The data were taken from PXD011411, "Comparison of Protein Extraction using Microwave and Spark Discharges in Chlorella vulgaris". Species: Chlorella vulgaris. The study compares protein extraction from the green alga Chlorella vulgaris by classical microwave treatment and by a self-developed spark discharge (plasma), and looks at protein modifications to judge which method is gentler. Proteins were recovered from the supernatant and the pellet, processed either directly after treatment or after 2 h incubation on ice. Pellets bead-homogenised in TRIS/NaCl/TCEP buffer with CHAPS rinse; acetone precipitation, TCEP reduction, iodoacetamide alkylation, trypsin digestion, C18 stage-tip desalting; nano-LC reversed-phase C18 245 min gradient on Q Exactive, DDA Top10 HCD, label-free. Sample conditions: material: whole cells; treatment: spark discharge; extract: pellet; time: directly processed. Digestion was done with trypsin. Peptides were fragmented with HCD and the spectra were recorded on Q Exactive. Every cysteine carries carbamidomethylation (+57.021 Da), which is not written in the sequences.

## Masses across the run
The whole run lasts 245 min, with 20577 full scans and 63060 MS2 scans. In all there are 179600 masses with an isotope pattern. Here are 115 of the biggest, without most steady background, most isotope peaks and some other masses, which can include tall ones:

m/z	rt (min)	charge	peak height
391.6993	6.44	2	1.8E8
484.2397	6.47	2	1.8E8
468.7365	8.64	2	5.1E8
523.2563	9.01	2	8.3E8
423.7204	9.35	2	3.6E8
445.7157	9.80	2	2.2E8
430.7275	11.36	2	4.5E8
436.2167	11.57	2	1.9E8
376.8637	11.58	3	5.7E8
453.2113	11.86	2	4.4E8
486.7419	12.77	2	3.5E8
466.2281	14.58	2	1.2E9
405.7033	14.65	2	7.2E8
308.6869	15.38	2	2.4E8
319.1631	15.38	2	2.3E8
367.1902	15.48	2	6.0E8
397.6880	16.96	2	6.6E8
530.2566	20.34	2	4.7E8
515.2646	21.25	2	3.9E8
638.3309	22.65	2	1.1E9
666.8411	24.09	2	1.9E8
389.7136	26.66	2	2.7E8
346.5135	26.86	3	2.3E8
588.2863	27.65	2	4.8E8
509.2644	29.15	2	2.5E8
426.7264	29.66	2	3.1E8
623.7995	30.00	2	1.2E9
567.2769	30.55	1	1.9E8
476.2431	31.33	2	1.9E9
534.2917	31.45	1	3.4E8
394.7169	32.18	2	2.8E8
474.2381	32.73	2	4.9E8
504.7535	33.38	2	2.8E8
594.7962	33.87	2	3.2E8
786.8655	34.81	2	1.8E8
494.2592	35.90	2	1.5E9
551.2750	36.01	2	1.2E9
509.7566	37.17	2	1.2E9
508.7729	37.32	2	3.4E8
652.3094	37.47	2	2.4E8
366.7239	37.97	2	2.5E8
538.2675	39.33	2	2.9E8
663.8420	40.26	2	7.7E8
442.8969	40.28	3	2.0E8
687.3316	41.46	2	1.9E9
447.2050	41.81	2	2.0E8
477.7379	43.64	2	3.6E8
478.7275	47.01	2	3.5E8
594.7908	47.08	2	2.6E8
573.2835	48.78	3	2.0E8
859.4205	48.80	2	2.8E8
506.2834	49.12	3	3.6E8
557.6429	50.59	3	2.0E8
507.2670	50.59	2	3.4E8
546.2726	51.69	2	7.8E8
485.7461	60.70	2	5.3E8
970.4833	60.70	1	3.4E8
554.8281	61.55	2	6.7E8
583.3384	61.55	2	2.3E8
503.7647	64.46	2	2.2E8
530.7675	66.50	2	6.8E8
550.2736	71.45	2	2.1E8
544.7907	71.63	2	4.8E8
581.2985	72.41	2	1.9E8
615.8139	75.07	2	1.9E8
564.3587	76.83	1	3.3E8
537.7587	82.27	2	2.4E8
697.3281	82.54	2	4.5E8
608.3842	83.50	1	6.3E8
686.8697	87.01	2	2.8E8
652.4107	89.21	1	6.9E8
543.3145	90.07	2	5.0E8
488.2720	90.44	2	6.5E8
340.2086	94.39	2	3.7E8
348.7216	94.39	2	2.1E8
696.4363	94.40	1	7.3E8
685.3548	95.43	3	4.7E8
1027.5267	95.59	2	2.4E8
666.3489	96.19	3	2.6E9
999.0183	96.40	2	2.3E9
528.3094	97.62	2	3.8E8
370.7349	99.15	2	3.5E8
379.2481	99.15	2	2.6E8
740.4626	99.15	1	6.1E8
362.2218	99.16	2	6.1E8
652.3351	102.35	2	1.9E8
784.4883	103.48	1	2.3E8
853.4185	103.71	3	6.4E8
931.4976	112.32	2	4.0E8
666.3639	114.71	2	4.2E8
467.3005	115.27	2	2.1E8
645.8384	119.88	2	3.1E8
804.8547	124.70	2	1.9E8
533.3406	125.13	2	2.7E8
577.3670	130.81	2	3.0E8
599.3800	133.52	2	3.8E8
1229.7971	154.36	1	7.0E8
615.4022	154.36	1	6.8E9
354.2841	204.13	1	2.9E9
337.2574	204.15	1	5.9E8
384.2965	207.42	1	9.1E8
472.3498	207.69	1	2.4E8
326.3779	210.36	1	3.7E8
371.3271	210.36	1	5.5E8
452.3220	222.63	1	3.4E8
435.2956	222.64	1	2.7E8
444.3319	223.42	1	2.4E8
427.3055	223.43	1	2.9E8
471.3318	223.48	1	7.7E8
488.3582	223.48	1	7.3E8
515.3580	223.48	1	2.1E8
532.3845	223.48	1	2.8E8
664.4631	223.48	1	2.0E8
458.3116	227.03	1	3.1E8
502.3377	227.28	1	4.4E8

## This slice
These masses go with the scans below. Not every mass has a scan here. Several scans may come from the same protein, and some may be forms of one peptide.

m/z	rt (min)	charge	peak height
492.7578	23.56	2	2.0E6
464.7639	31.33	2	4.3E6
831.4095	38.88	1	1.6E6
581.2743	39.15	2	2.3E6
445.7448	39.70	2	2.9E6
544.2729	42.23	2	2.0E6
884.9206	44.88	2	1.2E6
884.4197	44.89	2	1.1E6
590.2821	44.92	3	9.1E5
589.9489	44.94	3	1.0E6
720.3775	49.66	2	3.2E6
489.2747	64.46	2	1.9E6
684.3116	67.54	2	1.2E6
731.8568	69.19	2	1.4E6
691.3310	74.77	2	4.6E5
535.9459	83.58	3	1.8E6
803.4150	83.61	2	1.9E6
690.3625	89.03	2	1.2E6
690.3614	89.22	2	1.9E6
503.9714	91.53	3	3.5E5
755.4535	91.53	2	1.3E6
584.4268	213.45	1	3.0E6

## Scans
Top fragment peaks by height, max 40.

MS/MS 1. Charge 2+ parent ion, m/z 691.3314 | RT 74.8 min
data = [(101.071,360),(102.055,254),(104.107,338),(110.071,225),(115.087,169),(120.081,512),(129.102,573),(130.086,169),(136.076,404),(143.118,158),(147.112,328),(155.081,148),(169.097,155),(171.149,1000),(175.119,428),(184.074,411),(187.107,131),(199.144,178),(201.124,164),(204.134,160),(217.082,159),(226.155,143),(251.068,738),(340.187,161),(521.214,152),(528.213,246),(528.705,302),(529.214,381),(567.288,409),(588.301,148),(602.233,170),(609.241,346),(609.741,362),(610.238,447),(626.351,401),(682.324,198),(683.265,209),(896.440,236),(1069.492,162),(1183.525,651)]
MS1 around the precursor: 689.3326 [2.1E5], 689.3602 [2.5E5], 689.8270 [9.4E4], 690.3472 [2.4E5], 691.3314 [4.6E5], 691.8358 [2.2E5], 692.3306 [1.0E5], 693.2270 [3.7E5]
Fragment ions: y1 at 175.119; y5 at 567.288; y6 at 682.324; y8 at 896.440; y11 at 1183.525; b2 at 199.144; a2 at 171.149; imm F at 120.081
Potential peptides: {"VVDGDTLDFSGTR": "high"}

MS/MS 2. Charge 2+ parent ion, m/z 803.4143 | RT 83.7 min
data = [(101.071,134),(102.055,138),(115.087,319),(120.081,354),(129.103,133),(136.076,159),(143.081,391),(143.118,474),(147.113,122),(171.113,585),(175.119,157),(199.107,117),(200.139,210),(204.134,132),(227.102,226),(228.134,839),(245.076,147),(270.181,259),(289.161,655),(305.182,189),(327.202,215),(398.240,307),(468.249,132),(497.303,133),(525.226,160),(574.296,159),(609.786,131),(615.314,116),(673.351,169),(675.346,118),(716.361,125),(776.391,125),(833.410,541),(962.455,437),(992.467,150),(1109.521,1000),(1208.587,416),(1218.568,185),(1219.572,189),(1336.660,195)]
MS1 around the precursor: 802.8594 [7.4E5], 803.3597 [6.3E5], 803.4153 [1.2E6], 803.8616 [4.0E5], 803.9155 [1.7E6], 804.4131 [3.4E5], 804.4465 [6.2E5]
Fragment ions: y1 at 175.119; y2 at 289.161; y5 at 574.296; y6 at 675.346; y7 at 776.391; y8 at 833.410; y9 at 962.455; y10 at 1109.521; y11 at 1208.587; y12 at 1336.660; b2 at 171.113; b3 at 270.181; b4 at 398.240; b5 at 497.303; a2 at 143.118; internal VQ-CO at 200.139; internal VQ at 228.134; internal VVQ at 327.202; imm Q at 101.071; imm E at 102.055; imm F at 120.081
Potential peptides: {"AVVQVFEGTTGIDNR": "very high"}

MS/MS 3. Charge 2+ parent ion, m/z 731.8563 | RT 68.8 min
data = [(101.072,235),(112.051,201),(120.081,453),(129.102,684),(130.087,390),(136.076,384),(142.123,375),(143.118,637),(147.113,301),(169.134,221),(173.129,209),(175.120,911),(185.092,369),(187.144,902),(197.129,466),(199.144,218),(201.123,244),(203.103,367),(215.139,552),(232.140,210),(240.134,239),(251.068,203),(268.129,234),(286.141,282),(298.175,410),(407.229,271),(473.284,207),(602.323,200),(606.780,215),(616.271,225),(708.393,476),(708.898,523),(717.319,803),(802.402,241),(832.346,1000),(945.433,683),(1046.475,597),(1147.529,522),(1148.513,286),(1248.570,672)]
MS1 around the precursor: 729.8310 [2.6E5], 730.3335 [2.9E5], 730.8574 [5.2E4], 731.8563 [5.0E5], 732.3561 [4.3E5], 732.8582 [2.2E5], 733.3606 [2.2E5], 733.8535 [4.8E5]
Fragment ions: y1 at 175.120; y4 at 616.271; y5 at 717.319; y6 at 832.346; y7 at 945.433; y8 at 1046.475; y9 at 1147.529; y10 at 1248.570; b2 at 215.139; b2-H2O at 197.129; b3-H2O at 298.175; a2 at 187.144; internal TT-H2O at 185.092; internal TT at 203.103; imm Y at 136.076
Potential peptides: {"ITTTTLDTYYDR": "very high"}

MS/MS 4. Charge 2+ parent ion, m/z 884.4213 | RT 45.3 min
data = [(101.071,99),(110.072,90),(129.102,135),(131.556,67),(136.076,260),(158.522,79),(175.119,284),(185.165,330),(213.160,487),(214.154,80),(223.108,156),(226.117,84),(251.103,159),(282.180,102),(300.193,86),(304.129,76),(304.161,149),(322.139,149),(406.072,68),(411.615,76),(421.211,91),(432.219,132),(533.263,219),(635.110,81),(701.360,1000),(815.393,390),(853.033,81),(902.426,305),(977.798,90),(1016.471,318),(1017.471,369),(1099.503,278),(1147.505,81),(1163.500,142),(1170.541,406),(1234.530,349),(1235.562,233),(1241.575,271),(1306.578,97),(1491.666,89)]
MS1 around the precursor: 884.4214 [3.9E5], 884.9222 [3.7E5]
Fragment ions: y1 at 175.119; y2 at 304.161; y3 at 432.219; y4 at 533.263; y6 at 701.360; y7 at 815.393; y8 at 902.426; y9 at 1016.471; y10 at 1163.500; y11 at 1234.530; b2 at 213.160; b3 at 300.193; b12 at 1235.562; y10-CH4SO at 1099.503; y11-CH4SO at 1170.541; y12-CH4SO at 1241.575; y14-CH4SO at 1491.666; b3-H2O at 282.180; b11-NH3 at 1147.505; a2 at 185.165; internal SY-CO at 223.108; internal SY at 251.103; internal SYA-H2O at 304.129; internal SYA at 322.139; imm Q at 101.071; imm Y at 136.076; y9 isotope at 1017.471
Potential peptides: {"VLSYAAM(+15.99)NSNPATQER": "very high"}

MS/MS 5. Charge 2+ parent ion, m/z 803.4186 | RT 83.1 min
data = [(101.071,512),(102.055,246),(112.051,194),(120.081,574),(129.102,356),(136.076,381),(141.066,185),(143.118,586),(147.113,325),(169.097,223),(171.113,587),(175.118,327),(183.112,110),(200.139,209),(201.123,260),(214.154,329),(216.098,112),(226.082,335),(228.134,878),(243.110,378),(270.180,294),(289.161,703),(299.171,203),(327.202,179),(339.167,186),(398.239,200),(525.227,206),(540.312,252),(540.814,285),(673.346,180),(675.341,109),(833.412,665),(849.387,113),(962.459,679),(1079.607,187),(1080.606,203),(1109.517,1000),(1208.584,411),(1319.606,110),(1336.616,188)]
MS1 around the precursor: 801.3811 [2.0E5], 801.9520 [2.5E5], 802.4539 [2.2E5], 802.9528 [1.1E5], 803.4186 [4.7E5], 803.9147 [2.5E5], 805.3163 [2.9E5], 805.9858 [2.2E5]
Same precursor as scan 2. Shared peaks include that scan's b4, y1, y2, y6, y8, y9, y10 and y11.
Fragment ions: y1 at 175.118; y2 at 289.161; y6 at 675.341; y8 at 833.412; y9 at 962.459; y10 at 1109.517; y11 at 1208.584; b2 at 171.113; b3 at 270.180; b4 at 398.239; a2 at 143.118; internal VQ-CO at 200.139; internal VQ at 228.134; internal VVQ at 327.202; imm Q at 101.071; imm E at 102.055; imm F at 120.081
Potential peptides: {"AVVQVFEGTTGIDNR": "very high"}

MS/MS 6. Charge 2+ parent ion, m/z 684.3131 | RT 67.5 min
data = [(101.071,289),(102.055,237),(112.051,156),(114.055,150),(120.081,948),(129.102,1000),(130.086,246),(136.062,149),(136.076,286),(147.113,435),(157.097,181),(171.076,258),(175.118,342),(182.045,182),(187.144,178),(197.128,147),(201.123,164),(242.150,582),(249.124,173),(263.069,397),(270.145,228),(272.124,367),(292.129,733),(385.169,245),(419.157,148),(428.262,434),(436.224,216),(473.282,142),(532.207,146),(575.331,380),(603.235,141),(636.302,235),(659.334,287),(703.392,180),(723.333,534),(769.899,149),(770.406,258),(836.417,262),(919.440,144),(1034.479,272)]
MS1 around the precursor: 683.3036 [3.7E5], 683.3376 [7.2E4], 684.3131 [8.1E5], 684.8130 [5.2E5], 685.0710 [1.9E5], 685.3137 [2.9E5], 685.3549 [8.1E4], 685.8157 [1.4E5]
Fragment ions: y1 at 147.113; y4 at 436.224; y6 at 636.302; y7 at 723.333; y8 at 836.417; b1 at 114.055; b2 at 171.076; b3 at 270.145; b4 at 385.169; b5 at 532.207; y1-H2O at 129.102; y1-NH3 at 130.086; y2-NH3 at 201.123; y7-CH4SO at 659.334; y10-CH4SO at 1034.479; a3 at 242.150; internal GVD at 272.124; internal GVDM(+15.99) at 419.157; imm E at 102.055
Potential peptides: {"(+42.01)-AGVDM(+15.99)LSAEM(+15.99)AAK": "very high"}

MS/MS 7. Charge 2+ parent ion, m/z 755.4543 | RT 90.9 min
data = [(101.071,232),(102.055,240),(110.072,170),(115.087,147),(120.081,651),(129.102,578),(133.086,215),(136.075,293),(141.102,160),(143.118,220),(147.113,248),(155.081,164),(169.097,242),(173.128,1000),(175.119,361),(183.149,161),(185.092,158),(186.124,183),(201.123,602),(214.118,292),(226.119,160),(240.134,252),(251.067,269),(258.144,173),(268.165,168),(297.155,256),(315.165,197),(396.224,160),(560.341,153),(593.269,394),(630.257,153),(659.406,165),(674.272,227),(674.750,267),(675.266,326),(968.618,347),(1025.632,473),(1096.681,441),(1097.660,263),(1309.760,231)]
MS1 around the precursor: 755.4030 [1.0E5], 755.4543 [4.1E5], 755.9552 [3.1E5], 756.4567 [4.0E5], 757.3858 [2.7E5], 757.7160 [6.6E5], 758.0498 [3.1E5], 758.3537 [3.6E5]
Fragment ions: y1 at 147.113; y5 at 560.341; y6 at 659.406; y9 at 968.618; y10 at 1025.632; y11 at 1096.681; b2 at 201.123; b3 at 258.144; b4 at 315.165; y1-H2O at 129.102; b3-H2O at 240.134; b4-H2O at 297.155; b5-H2O at 396.224; a2 at 173.128; internal GP at 155.081; internal VN-CO at 186.124; internal VN at 214.118; internal AGP at 226.119; internal GPL at 268.165
Potential peptides: {"TVGGVAGPLVVVNTVK": "very high"}

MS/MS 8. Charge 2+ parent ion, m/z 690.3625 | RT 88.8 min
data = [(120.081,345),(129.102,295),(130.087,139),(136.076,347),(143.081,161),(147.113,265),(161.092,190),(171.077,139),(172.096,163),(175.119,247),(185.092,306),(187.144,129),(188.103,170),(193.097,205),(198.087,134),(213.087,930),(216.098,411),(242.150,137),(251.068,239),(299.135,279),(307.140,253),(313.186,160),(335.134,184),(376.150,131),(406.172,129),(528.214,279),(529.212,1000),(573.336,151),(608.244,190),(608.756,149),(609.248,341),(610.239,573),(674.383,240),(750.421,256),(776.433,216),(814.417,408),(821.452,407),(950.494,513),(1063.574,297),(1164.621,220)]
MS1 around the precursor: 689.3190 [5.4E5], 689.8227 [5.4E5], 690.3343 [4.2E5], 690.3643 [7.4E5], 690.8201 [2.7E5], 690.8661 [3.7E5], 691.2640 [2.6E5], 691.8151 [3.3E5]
Fragment ions: y1 at 175.119; y5 at 573.336; y6 at 674.383; y7 at 821.452; y8 at 950.494; y9 at 1063.574; y10 at 1164.621; b2 at 216.098; b2-H2O at 198.087; b3-H2O at 299.135; a2 at 188.103; imm F at 120.081
Potential peptides: {"NTTLEFTGEVLR": "very high"}

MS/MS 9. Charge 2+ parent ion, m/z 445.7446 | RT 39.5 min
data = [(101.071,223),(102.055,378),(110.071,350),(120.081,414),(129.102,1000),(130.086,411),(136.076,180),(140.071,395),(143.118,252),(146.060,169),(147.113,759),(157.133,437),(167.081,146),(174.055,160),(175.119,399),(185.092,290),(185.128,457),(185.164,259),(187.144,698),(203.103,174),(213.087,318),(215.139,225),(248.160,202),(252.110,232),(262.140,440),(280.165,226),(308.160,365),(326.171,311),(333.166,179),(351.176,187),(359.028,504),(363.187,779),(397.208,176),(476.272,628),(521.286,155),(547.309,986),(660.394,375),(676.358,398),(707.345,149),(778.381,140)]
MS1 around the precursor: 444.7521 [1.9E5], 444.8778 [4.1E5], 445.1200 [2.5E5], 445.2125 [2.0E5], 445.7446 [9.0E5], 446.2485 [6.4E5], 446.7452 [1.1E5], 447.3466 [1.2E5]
Fragment ions: y1 at 147.113; y2 at 262.140; y3 at 363.187; y4 at 476.272; y5 at 547.309; y6 at 660.394; y1-H2O at 129.102; y1-NH3 at 130.086; b2-H2O at 213.087; b3-H2O at 326.171; b4-H2O at 397.208; a1 at 102.055; a2 at 203.103
Potential peptides: {"ETLALTDK": "very high"}

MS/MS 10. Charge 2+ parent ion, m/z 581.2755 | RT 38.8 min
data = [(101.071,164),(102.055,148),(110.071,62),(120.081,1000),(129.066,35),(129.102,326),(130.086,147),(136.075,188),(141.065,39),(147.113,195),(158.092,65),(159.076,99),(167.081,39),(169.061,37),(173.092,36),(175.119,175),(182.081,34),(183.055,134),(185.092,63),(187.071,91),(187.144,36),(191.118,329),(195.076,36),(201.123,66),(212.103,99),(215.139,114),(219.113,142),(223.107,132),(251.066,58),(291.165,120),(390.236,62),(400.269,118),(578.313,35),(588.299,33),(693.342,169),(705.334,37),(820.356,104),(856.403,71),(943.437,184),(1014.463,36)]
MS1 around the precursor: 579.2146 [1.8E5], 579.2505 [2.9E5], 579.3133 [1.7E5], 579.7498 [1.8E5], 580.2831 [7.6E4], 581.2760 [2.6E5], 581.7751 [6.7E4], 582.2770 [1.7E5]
Fragment ions: y1 at 147.113; y3 at 291.165; y4 at 390.236; y6 at 578.313; y7 at 693.342; y8 at 856.403; y9 at 943.437; y10 at 1014.463; b2 at 219.113; y1-H2O at 129.102; y1-NH3 at 130.086; a2 at 191.118; internal AS-H2O at 141.065; internal AS at 159.076; internal TV at 201.123; imm F at 120.081; imm Y at 136.075
Potential peptides: {"FASYDSTVGSK": "very high"}

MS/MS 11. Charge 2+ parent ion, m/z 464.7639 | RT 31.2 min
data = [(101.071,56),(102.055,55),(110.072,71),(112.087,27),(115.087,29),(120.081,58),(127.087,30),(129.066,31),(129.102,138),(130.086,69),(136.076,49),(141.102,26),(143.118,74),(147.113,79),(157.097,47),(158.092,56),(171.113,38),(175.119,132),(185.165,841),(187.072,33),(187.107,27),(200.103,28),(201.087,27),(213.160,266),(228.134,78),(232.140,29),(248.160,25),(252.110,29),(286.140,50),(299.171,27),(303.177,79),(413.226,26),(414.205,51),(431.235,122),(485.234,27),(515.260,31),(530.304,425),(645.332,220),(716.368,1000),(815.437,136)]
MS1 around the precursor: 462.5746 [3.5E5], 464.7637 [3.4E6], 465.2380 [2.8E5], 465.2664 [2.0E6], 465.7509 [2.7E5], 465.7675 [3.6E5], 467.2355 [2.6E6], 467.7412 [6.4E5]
Fragment ions: y1 at 175.119; y2 at 232.140; y3 at 303.177; y4 at 431.235; y5 at 530.304; y6 at 645.332; y7 at 716.368; y8 at 815.437; b2 at 213.160; y1-NH3 at 158.092; y4-H2O at 413.226; y4-NH3 at 414.205; a2 at 185.165; internal AG at 129.066; internal VA-CO at 143.118; internal VA at 171.113; internal AD at 187.072; internal QA at 200.103; internal VQ at 228.134; internal VAD at 286.140; internal VQA at 299.171; imm Q at 101.071; imm R-NH3 at 112.087
Potential peptides: {"LVADVQAGR": "very high"}

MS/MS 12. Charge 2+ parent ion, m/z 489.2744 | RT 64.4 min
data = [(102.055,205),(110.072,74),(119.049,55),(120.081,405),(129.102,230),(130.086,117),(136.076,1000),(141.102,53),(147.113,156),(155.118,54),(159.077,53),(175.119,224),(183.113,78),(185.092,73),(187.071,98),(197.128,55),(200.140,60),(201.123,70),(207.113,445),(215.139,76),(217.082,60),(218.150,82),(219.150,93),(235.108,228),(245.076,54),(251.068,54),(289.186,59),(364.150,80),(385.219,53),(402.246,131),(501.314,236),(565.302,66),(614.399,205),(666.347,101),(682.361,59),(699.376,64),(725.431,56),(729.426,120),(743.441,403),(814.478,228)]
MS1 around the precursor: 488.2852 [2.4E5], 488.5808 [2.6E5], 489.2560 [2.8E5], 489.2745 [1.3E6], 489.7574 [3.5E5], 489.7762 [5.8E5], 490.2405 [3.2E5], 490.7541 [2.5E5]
Fragment ions: y1 at 175.119; y3 at 402.246; y4 at 501.314; y5 at 614.399; y6 at 743.441; y7 at 814.478; b2 at 235.108; b3 at 364.150; y3-NH3 at 385.219; y6-H2O at 725.431; a2 at 207.113; imm E at 102.055; imm Y at 136.076
Potential peptides: {"YAEIVNLR": "very high"}

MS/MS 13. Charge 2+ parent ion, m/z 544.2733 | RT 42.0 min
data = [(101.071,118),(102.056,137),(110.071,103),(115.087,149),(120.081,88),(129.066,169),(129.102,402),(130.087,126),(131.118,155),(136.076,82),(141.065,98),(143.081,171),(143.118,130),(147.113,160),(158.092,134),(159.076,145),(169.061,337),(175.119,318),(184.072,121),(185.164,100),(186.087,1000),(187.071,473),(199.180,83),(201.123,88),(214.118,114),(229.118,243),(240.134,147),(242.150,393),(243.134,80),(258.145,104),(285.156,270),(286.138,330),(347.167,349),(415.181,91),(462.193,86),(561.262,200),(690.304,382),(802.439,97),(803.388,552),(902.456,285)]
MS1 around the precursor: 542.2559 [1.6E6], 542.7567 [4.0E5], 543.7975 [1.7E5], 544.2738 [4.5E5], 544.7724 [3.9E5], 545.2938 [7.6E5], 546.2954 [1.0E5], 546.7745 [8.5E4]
Fragment ions: y1 at 175.119; y3 at 347.167; y4 at 462.193; y5 at 561.262; y6 at 690.304; y7 at 803.388; y8 at 902.456; b2 at 186.087; b3 at 285.156; b2-NH3 at 169.061; a2 at 158.092; internal EV-CO at 201.123; internal EV at 229.118; internal LE at 243.134; imm Q at 101.071; imm E at 102.056
Potential peptides: {"GQVLEVDGDR": "very high"}

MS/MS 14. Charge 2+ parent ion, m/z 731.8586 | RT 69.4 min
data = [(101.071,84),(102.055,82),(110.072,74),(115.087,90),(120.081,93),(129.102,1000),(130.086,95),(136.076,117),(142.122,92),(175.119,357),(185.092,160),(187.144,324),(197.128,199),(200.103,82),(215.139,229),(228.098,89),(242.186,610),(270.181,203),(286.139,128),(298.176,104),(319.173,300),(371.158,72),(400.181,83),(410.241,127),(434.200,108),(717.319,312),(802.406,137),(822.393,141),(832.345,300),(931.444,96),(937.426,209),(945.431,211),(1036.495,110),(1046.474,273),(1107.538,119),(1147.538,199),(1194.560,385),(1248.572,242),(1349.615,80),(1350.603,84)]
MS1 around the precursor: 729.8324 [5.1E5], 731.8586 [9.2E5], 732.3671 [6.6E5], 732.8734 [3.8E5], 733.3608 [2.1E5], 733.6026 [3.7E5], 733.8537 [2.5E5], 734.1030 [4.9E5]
The same precursor as scan 3. Recurring here: that scan's b2, y1, y5, y6, y7, y8, y9 and y10.
Fragment ions: y1 at 175.119; y5 at 717.319; y6 at 832.345; y7 at 945.431; y8 at 1046.474; y9 at 1147.538; y10 at 1248.572; y11 at 1349.615; b2 at 215.139; b2-H2O at 197.128; b3-H2O at 298.176; a2 at 187.144; imm Y at 136.076
Potential peptides: {"ITTTTLDTYYDR": "very high"}

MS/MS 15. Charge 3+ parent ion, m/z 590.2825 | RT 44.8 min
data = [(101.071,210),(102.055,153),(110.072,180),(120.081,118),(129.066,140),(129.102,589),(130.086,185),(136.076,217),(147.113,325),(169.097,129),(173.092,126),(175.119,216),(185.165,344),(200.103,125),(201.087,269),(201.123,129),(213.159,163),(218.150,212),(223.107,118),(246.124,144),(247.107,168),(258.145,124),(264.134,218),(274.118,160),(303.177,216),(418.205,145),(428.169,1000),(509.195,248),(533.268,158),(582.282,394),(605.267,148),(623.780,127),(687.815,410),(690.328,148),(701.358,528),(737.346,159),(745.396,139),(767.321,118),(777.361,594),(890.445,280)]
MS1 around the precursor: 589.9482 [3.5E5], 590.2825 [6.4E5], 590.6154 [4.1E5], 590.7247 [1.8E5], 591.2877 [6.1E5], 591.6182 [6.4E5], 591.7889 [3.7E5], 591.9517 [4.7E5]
Fragment ions: y1 at 175.119; y4 at 533.268; y6 at 701.358; b2 at 213.159; a2 at 185.165; imm Q at 101.071; imm E at 102.055; imm Y at 136.076
Potential peptides: {"VLSYAAM(+15.99)NSNPATQER with an M+1 precursor": "moderate"}

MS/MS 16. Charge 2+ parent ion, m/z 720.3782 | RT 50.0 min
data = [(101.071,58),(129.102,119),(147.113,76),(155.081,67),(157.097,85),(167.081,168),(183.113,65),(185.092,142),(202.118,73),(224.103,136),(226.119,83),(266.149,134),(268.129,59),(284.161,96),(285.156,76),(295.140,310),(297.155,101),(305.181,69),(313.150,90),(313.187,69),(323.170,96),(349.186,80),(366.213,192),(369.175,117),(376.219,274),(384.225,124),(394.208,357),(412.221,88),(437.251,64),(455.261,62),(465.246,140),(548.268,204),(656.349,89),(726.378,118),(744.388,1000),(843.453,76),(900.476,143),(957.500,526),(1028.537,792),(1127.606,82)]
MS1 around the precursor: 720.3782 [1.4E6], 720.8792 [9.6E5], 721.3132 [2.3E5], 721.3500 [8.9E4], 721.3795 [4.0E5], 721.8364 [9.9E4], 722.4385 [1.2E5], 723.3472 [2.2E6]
Fragment ions: y1 at 147.113; y3 at 305.181; y4 at 376.219; y6 at 548.268; y8 at 744.388; y9 at 843.453; y10 at 900.476; y11 at 957.500; y12 at 1028.537; y13 at 1127.606; y15(2+) at 656.349; b3 at 226.119; b4 at 313.150; b5 at 412.221; y1-H2O at 129.102; y8-H2O at 726.378; b4-H2O at 295.140; b5-H2O at 394.208; b6-H2O at 465.246; a2 at 101.071; a4 at 285.156; a5 at 384.225; internal GP at 155.081; internal GV at 157.097; internal PS-H2O at 167.081; internal PS at 185.092; internal PSV-H2O at 266.149; internal PSV at 284.161; internal PVGD at 369.175
Potential peptides: {"AGPSVAGGVPVGDAGTK": "very high"}

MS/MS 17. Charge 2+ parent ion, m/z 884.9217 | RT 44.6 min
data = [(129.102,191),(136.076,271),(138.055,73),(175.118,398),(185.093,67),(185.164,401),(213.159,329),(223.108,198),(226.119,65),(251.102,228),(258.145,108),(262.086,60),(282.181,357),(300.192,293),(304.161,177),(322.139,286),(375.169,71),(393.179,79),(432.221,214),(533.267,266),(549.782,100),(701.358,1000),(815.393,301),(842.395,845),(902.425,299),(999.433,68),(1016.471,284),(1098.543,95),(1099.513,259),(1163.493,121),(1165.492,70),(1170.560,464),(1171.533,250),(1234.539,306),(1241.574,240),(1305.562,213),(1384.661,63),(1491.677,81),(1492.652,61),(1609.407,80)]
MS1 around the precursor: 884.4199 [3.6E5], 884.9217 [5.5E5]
Fragment ions: y1 at 175.118; y2 at 304.161; y3 at 432.221; y4 at 533.267; y6 at 701.358; y7 at 815.393; y8 at 902.425; y9 at 1016.471; y10 at 1163.493; y11 at 1234.539; y12 at 1305.562; b2 at 213.159; b3 at 300.192; y9-NH3 at 999.433; y10-CH4SO at 1099.513; y14-CH4SO at 1491.677; b3-H2O at 282.181; a2 at 185.164; internal SY-CO at 223.108; internal SY at 251.102; internal M(+15.99)N at 262.086; internal SYA at 322.139; internal SYAA at 393.179; imm Y at 136.076
Potential peptides: {"VLSYAAM(+15.99)NSNPATQER with an M+1 precursor": "very high"}

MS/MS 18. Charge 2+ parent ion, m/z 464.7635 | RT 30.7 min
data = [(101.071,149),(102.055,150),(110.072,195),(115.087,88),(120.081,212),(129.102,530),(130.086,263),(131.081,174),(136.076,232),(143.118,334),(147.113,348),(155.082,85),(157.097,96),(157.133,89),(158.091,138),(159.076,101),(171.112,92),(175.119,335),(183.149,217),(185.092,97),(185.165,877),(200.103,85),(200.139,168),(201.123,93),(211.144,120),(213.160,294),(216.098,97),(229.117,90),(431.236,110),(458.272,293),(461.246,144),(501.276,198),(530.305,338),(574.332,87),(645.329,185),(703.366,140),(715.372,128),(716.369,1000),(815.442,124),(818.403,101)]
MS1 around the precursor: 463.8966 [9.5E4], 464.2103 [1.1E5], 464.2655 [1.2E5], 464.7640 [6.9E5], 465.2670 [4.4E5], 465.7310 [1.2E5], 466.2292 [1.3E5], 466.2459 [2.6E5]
Same precursor as scan 11. Recurring here: scan 11's b2, y1, y4, y5, y6, y7 and y8.
Fragment ions: y1 at 175.119; y4 at 431.236; y5 at 530.305; y6 at 645.329; y7 at 716.369; y8 at 815.442; b2 at 213.160; y1-NH3 at 158.091; a2 at 185.165; imm Q at 101.071
Potential peptides: {"LVADVQAGR": "very high"}

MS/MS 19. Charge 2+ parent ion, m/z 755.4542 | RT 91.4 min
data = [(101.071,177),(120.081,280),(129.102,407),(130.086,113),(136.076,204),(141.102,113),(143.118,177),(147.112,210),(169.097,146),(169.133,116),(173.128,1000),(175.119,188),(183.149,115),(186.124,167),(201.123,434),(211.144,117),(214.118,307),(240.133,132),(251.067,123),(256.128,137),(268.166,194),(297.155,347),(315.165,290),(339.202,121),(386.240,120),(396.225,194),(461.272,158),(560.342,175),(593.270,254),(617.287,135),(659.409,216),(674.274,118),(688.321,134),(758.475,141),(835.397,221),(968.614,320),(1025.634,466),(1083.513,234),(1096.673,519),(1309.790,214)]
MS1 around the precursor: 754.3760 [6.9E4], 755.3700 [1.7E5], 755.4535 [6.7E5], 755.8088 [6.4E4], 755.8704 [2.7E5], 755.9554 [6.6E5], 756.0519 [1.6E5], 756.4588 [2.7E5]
The same precursor as scan 7. Recurring here: scan 7's b2, b4, y1, y5, y6, y9, y10 and y11.
Fragment ions: y1 at 147.112; y4 at 461.272; y5 at 560.342; y6 at 659.409; y7 at 758.475; y9 at 968.614; y10 at 1025.634; y11 at 1096.673; y14 at 1309.790; b2 at 201.123; b4 at 315.165; y1-H2O at 129.102; y1-NH3 at 130.086; b3-H2O at 240.133; b4-H2O at 297.155; b5-H2O at 396.225; a2 at 173.128; internal PL-CO at 183.149; internal VN-CO at 186.124; internal PL at 211.144; internal VN at 214.118; internal GPL at 268.166; internal AGPL at 339.202
Potential peptides: {"TVGGVAGPLVVVNTVK": "very high"}
Looks chimeric with: GAAGGLTFFAPSEER [z=2] - y1 at 175.119; y5 at 617.287; y6 at 688.321; y7 at 835.397; y9 at 1083.513

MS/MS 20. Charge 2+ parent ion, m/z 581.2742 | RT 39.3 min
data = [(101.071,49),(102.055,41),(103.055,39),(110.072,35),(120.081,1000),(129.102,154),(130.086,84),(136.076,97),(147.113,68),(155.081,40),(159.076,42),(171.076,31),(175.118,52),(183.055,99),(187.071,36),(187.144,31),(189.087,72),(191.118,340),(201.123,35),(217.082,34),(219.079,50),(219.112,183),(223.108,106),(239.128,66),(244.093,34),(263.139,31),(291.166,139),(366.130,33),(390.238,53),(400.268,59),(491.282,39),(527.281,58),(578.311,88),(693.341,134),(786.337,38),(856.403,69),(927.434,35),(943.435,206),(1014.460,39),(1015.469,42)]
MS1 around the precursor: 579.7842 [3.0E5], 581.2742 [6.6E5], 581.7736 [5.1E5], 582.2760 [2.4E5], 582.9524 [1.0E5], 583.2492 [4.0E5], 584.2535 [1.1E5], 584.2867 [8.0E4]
The same precursor as scan 10. The peaks in common include that scan's b2, y1, y3, y4, y6, y7, y8 and y9.
Fragment ions: y1 at 147.113; y3 at 291.166; y4 at 390.238; y5 at 491.282; y6 at 578.311; y7 at 693.341; y8 at 856.403; y9 at 943.435; b2 at 219.112; y1-H2O at 129.102; y1-NH3 at 130.086; a2 at 191.118; internal AS at 159.076; internal ST-H2O at 171.076; internal ST at 189.087; internal TV at 201.123; internal SYD at 366.130; imm F at 120.081; imm Y at 136.076
Potential peptides: {"FASYDSTVGSK": "very high"}

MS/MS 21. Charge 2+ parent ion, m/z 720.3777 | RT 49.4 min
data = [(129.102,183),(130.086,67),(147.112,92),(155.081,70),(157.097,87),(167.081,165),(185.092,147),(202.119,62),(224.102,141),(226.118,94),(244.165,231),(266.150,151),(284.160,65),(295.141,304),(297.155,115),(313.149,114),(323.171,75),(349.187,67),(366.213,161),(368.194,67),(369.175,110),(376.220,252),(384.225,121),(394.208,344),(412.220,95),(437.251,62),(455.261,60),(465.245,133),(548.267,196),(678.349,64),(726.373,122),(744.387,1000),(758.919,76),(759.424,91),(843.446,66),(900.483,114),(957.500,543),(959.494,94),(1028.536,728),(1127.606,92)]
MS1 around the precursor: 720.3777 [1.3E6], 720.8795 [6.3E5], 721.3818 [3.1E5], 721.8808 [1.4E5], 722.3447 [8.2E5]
Same precursor as scan 16. Shared peaks include scan 16's y4, y6, y8, y9, y10, y11, y12 and y13.
Fragment ions: y1 at 147.112; y4 at 376.220; y6 at 548.267; y8 at 744.387; y9 at 843.446; y10 at 900.483; y11 at 957.500; y12 at 1028.536; y13 at 1127.606; b3 at 226.118; b4 at 313.149; b5 at 412.220; y1-H2O at 129.102; y1-NH3 at 130.086; y8-H2O at 726.373; b4-H2O at 295.141; b5-H2O at 394.208; b6-H2O at 465.245; b9-H2O at 678.349; a5 at 384.225; internal GP at 155.081; internal GV at 157.097; internal PS-H2O at 167.081; internal PS at 185.092; internal PSV-H2O at 266.150; internal PSV at 284.160; internal PVGD at 369.175
Potential peptides: {"AGPSVAGGVPVGDAGTK": "very high"}

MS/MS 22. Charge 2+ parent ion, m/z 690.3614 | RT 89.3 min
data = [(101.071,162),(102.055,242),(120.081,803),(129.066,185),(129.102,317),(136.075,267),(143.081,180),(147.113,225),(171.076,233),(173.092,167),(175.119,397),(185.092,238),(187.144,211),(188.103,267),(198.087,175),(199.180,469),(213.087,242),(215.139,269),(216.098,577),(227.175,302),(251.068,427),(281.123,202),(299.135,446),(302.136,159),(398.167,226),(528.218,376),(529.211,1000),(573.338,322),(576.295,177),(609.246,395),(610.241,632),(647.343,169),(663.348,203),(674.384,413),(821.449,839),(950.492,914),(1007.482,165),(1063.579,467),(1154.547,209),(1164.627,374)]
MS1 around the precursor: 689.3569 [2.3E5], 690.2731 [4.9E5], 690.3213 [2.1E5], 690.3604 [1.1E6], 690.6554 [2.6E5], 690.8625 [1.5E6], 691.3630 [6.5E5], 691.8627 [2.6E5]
The same precursor as scan 8. Recurring here: that scan's b2, y1, y5, y6, y7, y8, y9 and y10.
Fragment ions: y1 at 175.119; y5 at 573.338; y6 at 674.384; y7 at 821.449; y8 at 950.492; y9 at 1063.579; y10 at 1164.627; b2 at 216.098; b2-H2O at 198.087; b3-H2O at 299.135; a2 at 188.103; internal TL-CO at 187.144; internal TL at 215.139; imm E at 102.055; imm F at 120.081
Potential peptides: {"NTTLEFTGEVLR": "very high"}
Looks chimeric with: LLFADSAGPSFQK [z=2] - y1 at 147.113; b2 at 227.175; b6 at 647.343; y6 at 663.348; y10 at 1007.482; y11 at 1154.547

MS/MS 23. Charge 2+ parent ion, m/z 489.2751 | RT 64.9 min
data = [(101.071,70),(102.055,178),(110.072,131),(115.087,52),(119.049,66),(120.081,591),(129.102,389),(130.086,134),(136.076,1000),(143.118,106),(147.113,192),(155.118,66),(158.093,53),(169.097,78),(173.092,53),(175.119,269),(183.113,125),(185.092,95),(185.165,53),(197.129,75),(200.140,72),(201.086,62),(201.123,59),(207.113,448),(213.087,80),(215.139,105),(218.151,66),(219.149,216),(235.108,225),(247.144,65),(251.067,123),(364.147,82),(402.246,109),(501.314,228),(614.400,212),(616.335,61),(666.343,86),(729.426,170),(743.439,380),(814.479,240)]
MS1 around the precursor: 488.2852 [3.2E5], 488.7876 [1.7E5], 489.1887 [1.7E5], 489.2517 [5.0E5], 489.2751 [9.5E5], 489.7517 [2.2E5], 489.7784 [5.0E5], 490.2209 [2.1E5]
The same precursor as scan 12. The peaks in common include scan 12's b2, b3, y1, y3, y4, y5, y6 and y7.
Fragment ions: y1 at 175.119; y3 at 402.246; y4 at 501.314; y5 at 614.400; y6 at 743.439; y7 at 814.479; b2 at 235.108; b3 at 364.147; y1-NH3 at 158.093; a2 at 207.113; internal AE-CO at 173.092; internal AE at 201.086; imm E at 102.055; imm Y at 136.076
Potential peptides: {"YAEIVNLR": "very high"}

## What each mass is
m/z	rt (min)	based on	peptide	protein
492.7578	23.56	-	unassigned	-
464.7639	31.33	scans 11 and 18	LVADVQAGR	Uncharacterized protein (A0A9D4TTC4)
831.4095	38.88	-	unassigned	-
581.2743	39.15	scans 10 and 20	FASYDSTVGSK	Uncharacterized protein (A0A9D4TTC4)
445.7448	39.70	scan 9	ETLALTDK	Uncharacterized protein (A0A9D4TTC4)
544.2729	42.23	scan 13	GQVLEVDGDR	Vacuolar proton pump subunit B (A0A9D4Z1Q6)
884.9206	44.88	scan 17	VLSYAAM(+15.99)NSNPATQER with an M+1 precursor	Uncharacterized protein (A0A9D4TTC4)
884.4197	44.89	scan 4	VLSYAAM(+15.99)NSNPATQER	Uncharacterized protein (A0A9D4TTC4)
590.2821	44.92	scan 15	VLSYAAM(+15.99)NSNPATQER with an M+1 precursor (uncertain)	Uncharacterized protein (A0A9D4TTC4), if the peptide is right
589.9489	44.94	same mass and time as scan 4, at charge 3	VLSYAAM(+15.99)NSNPATQER	Uncharacterized protein (A0A9D4TTC4)
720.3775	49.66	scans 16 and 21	AGPSVAGGVPVGDAGTK	Uncharacterized protein (A0A9D4TTC4)
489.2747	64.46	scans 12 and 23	YAEIVNLR	Vacuolar proton pump subunit B (A0A9D4Z1Q6)
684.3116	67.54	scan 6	(+42.01)-AGVDM(+15.99)LSAEM(+15.99)AAK	Vacuolar proton pump subunit B (A0A9D4Z1Q6)
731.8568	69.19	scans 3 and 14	ITTTTLDTYYDR	Vacuolar proton pump subunit B (A0A9D4Z1Q6)
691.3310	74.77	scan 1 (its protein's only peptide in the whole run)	VVDGDTLDFSGTR	TNase-like domain-containing protein (A0A9D4TPY0) (rests on one peptide)
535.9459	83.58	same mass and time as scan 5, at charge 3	AVVQVFEGTTGIDNR	Vacuolar proton pump subunit B (A0A9D4Z1Q6)
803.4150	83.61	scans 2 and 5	AVVQVFEGTTGIDNR	Vacuolar proton pump subunit B (A0A9D4Z1Q6)
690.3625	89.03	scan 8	NTTLEFTGEVLR	Vacuolar proton pump subunit B (A0A9D4Z1Q6)
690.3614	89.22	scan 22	NTTLEFTGEVLR	Vacuolar proton pump subunit B (A0A9D4Z1Q6)
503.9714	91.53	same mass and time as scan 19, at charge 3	TVGGVAGPLVVVNTVK	Vacuolar proton pump subunit B (A0A9D4Z1Q6)
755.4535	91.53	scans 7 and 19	TVGGVAGPLVVVNTVK	Vacuolar proton pump subunit B (A0A9D4Z1Q6)
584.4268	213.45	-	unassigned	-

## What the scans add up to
- Scans 2, 3, 5, 6, 7, 8, 12, 13, 14, 19, 22 and 23: 7 peptides of Vacuolar proton pump subunit B (D9Q98_000527, A0A9D4Z1Q6). These scans cover residues 2-14, 34-49, 53-60, 69-105 and 479-490 of its 495 residues.
- Scans 4, 9, 10, 11, 16, 17, 18, 20 and 21: 5 peptides of Uncharacterized protein (D9Q98_003764, A0A9D4TTC4). These scans cover residues 60-87, 91-114 and 173-181 of its 188 residues. Scan 15 may belong here too.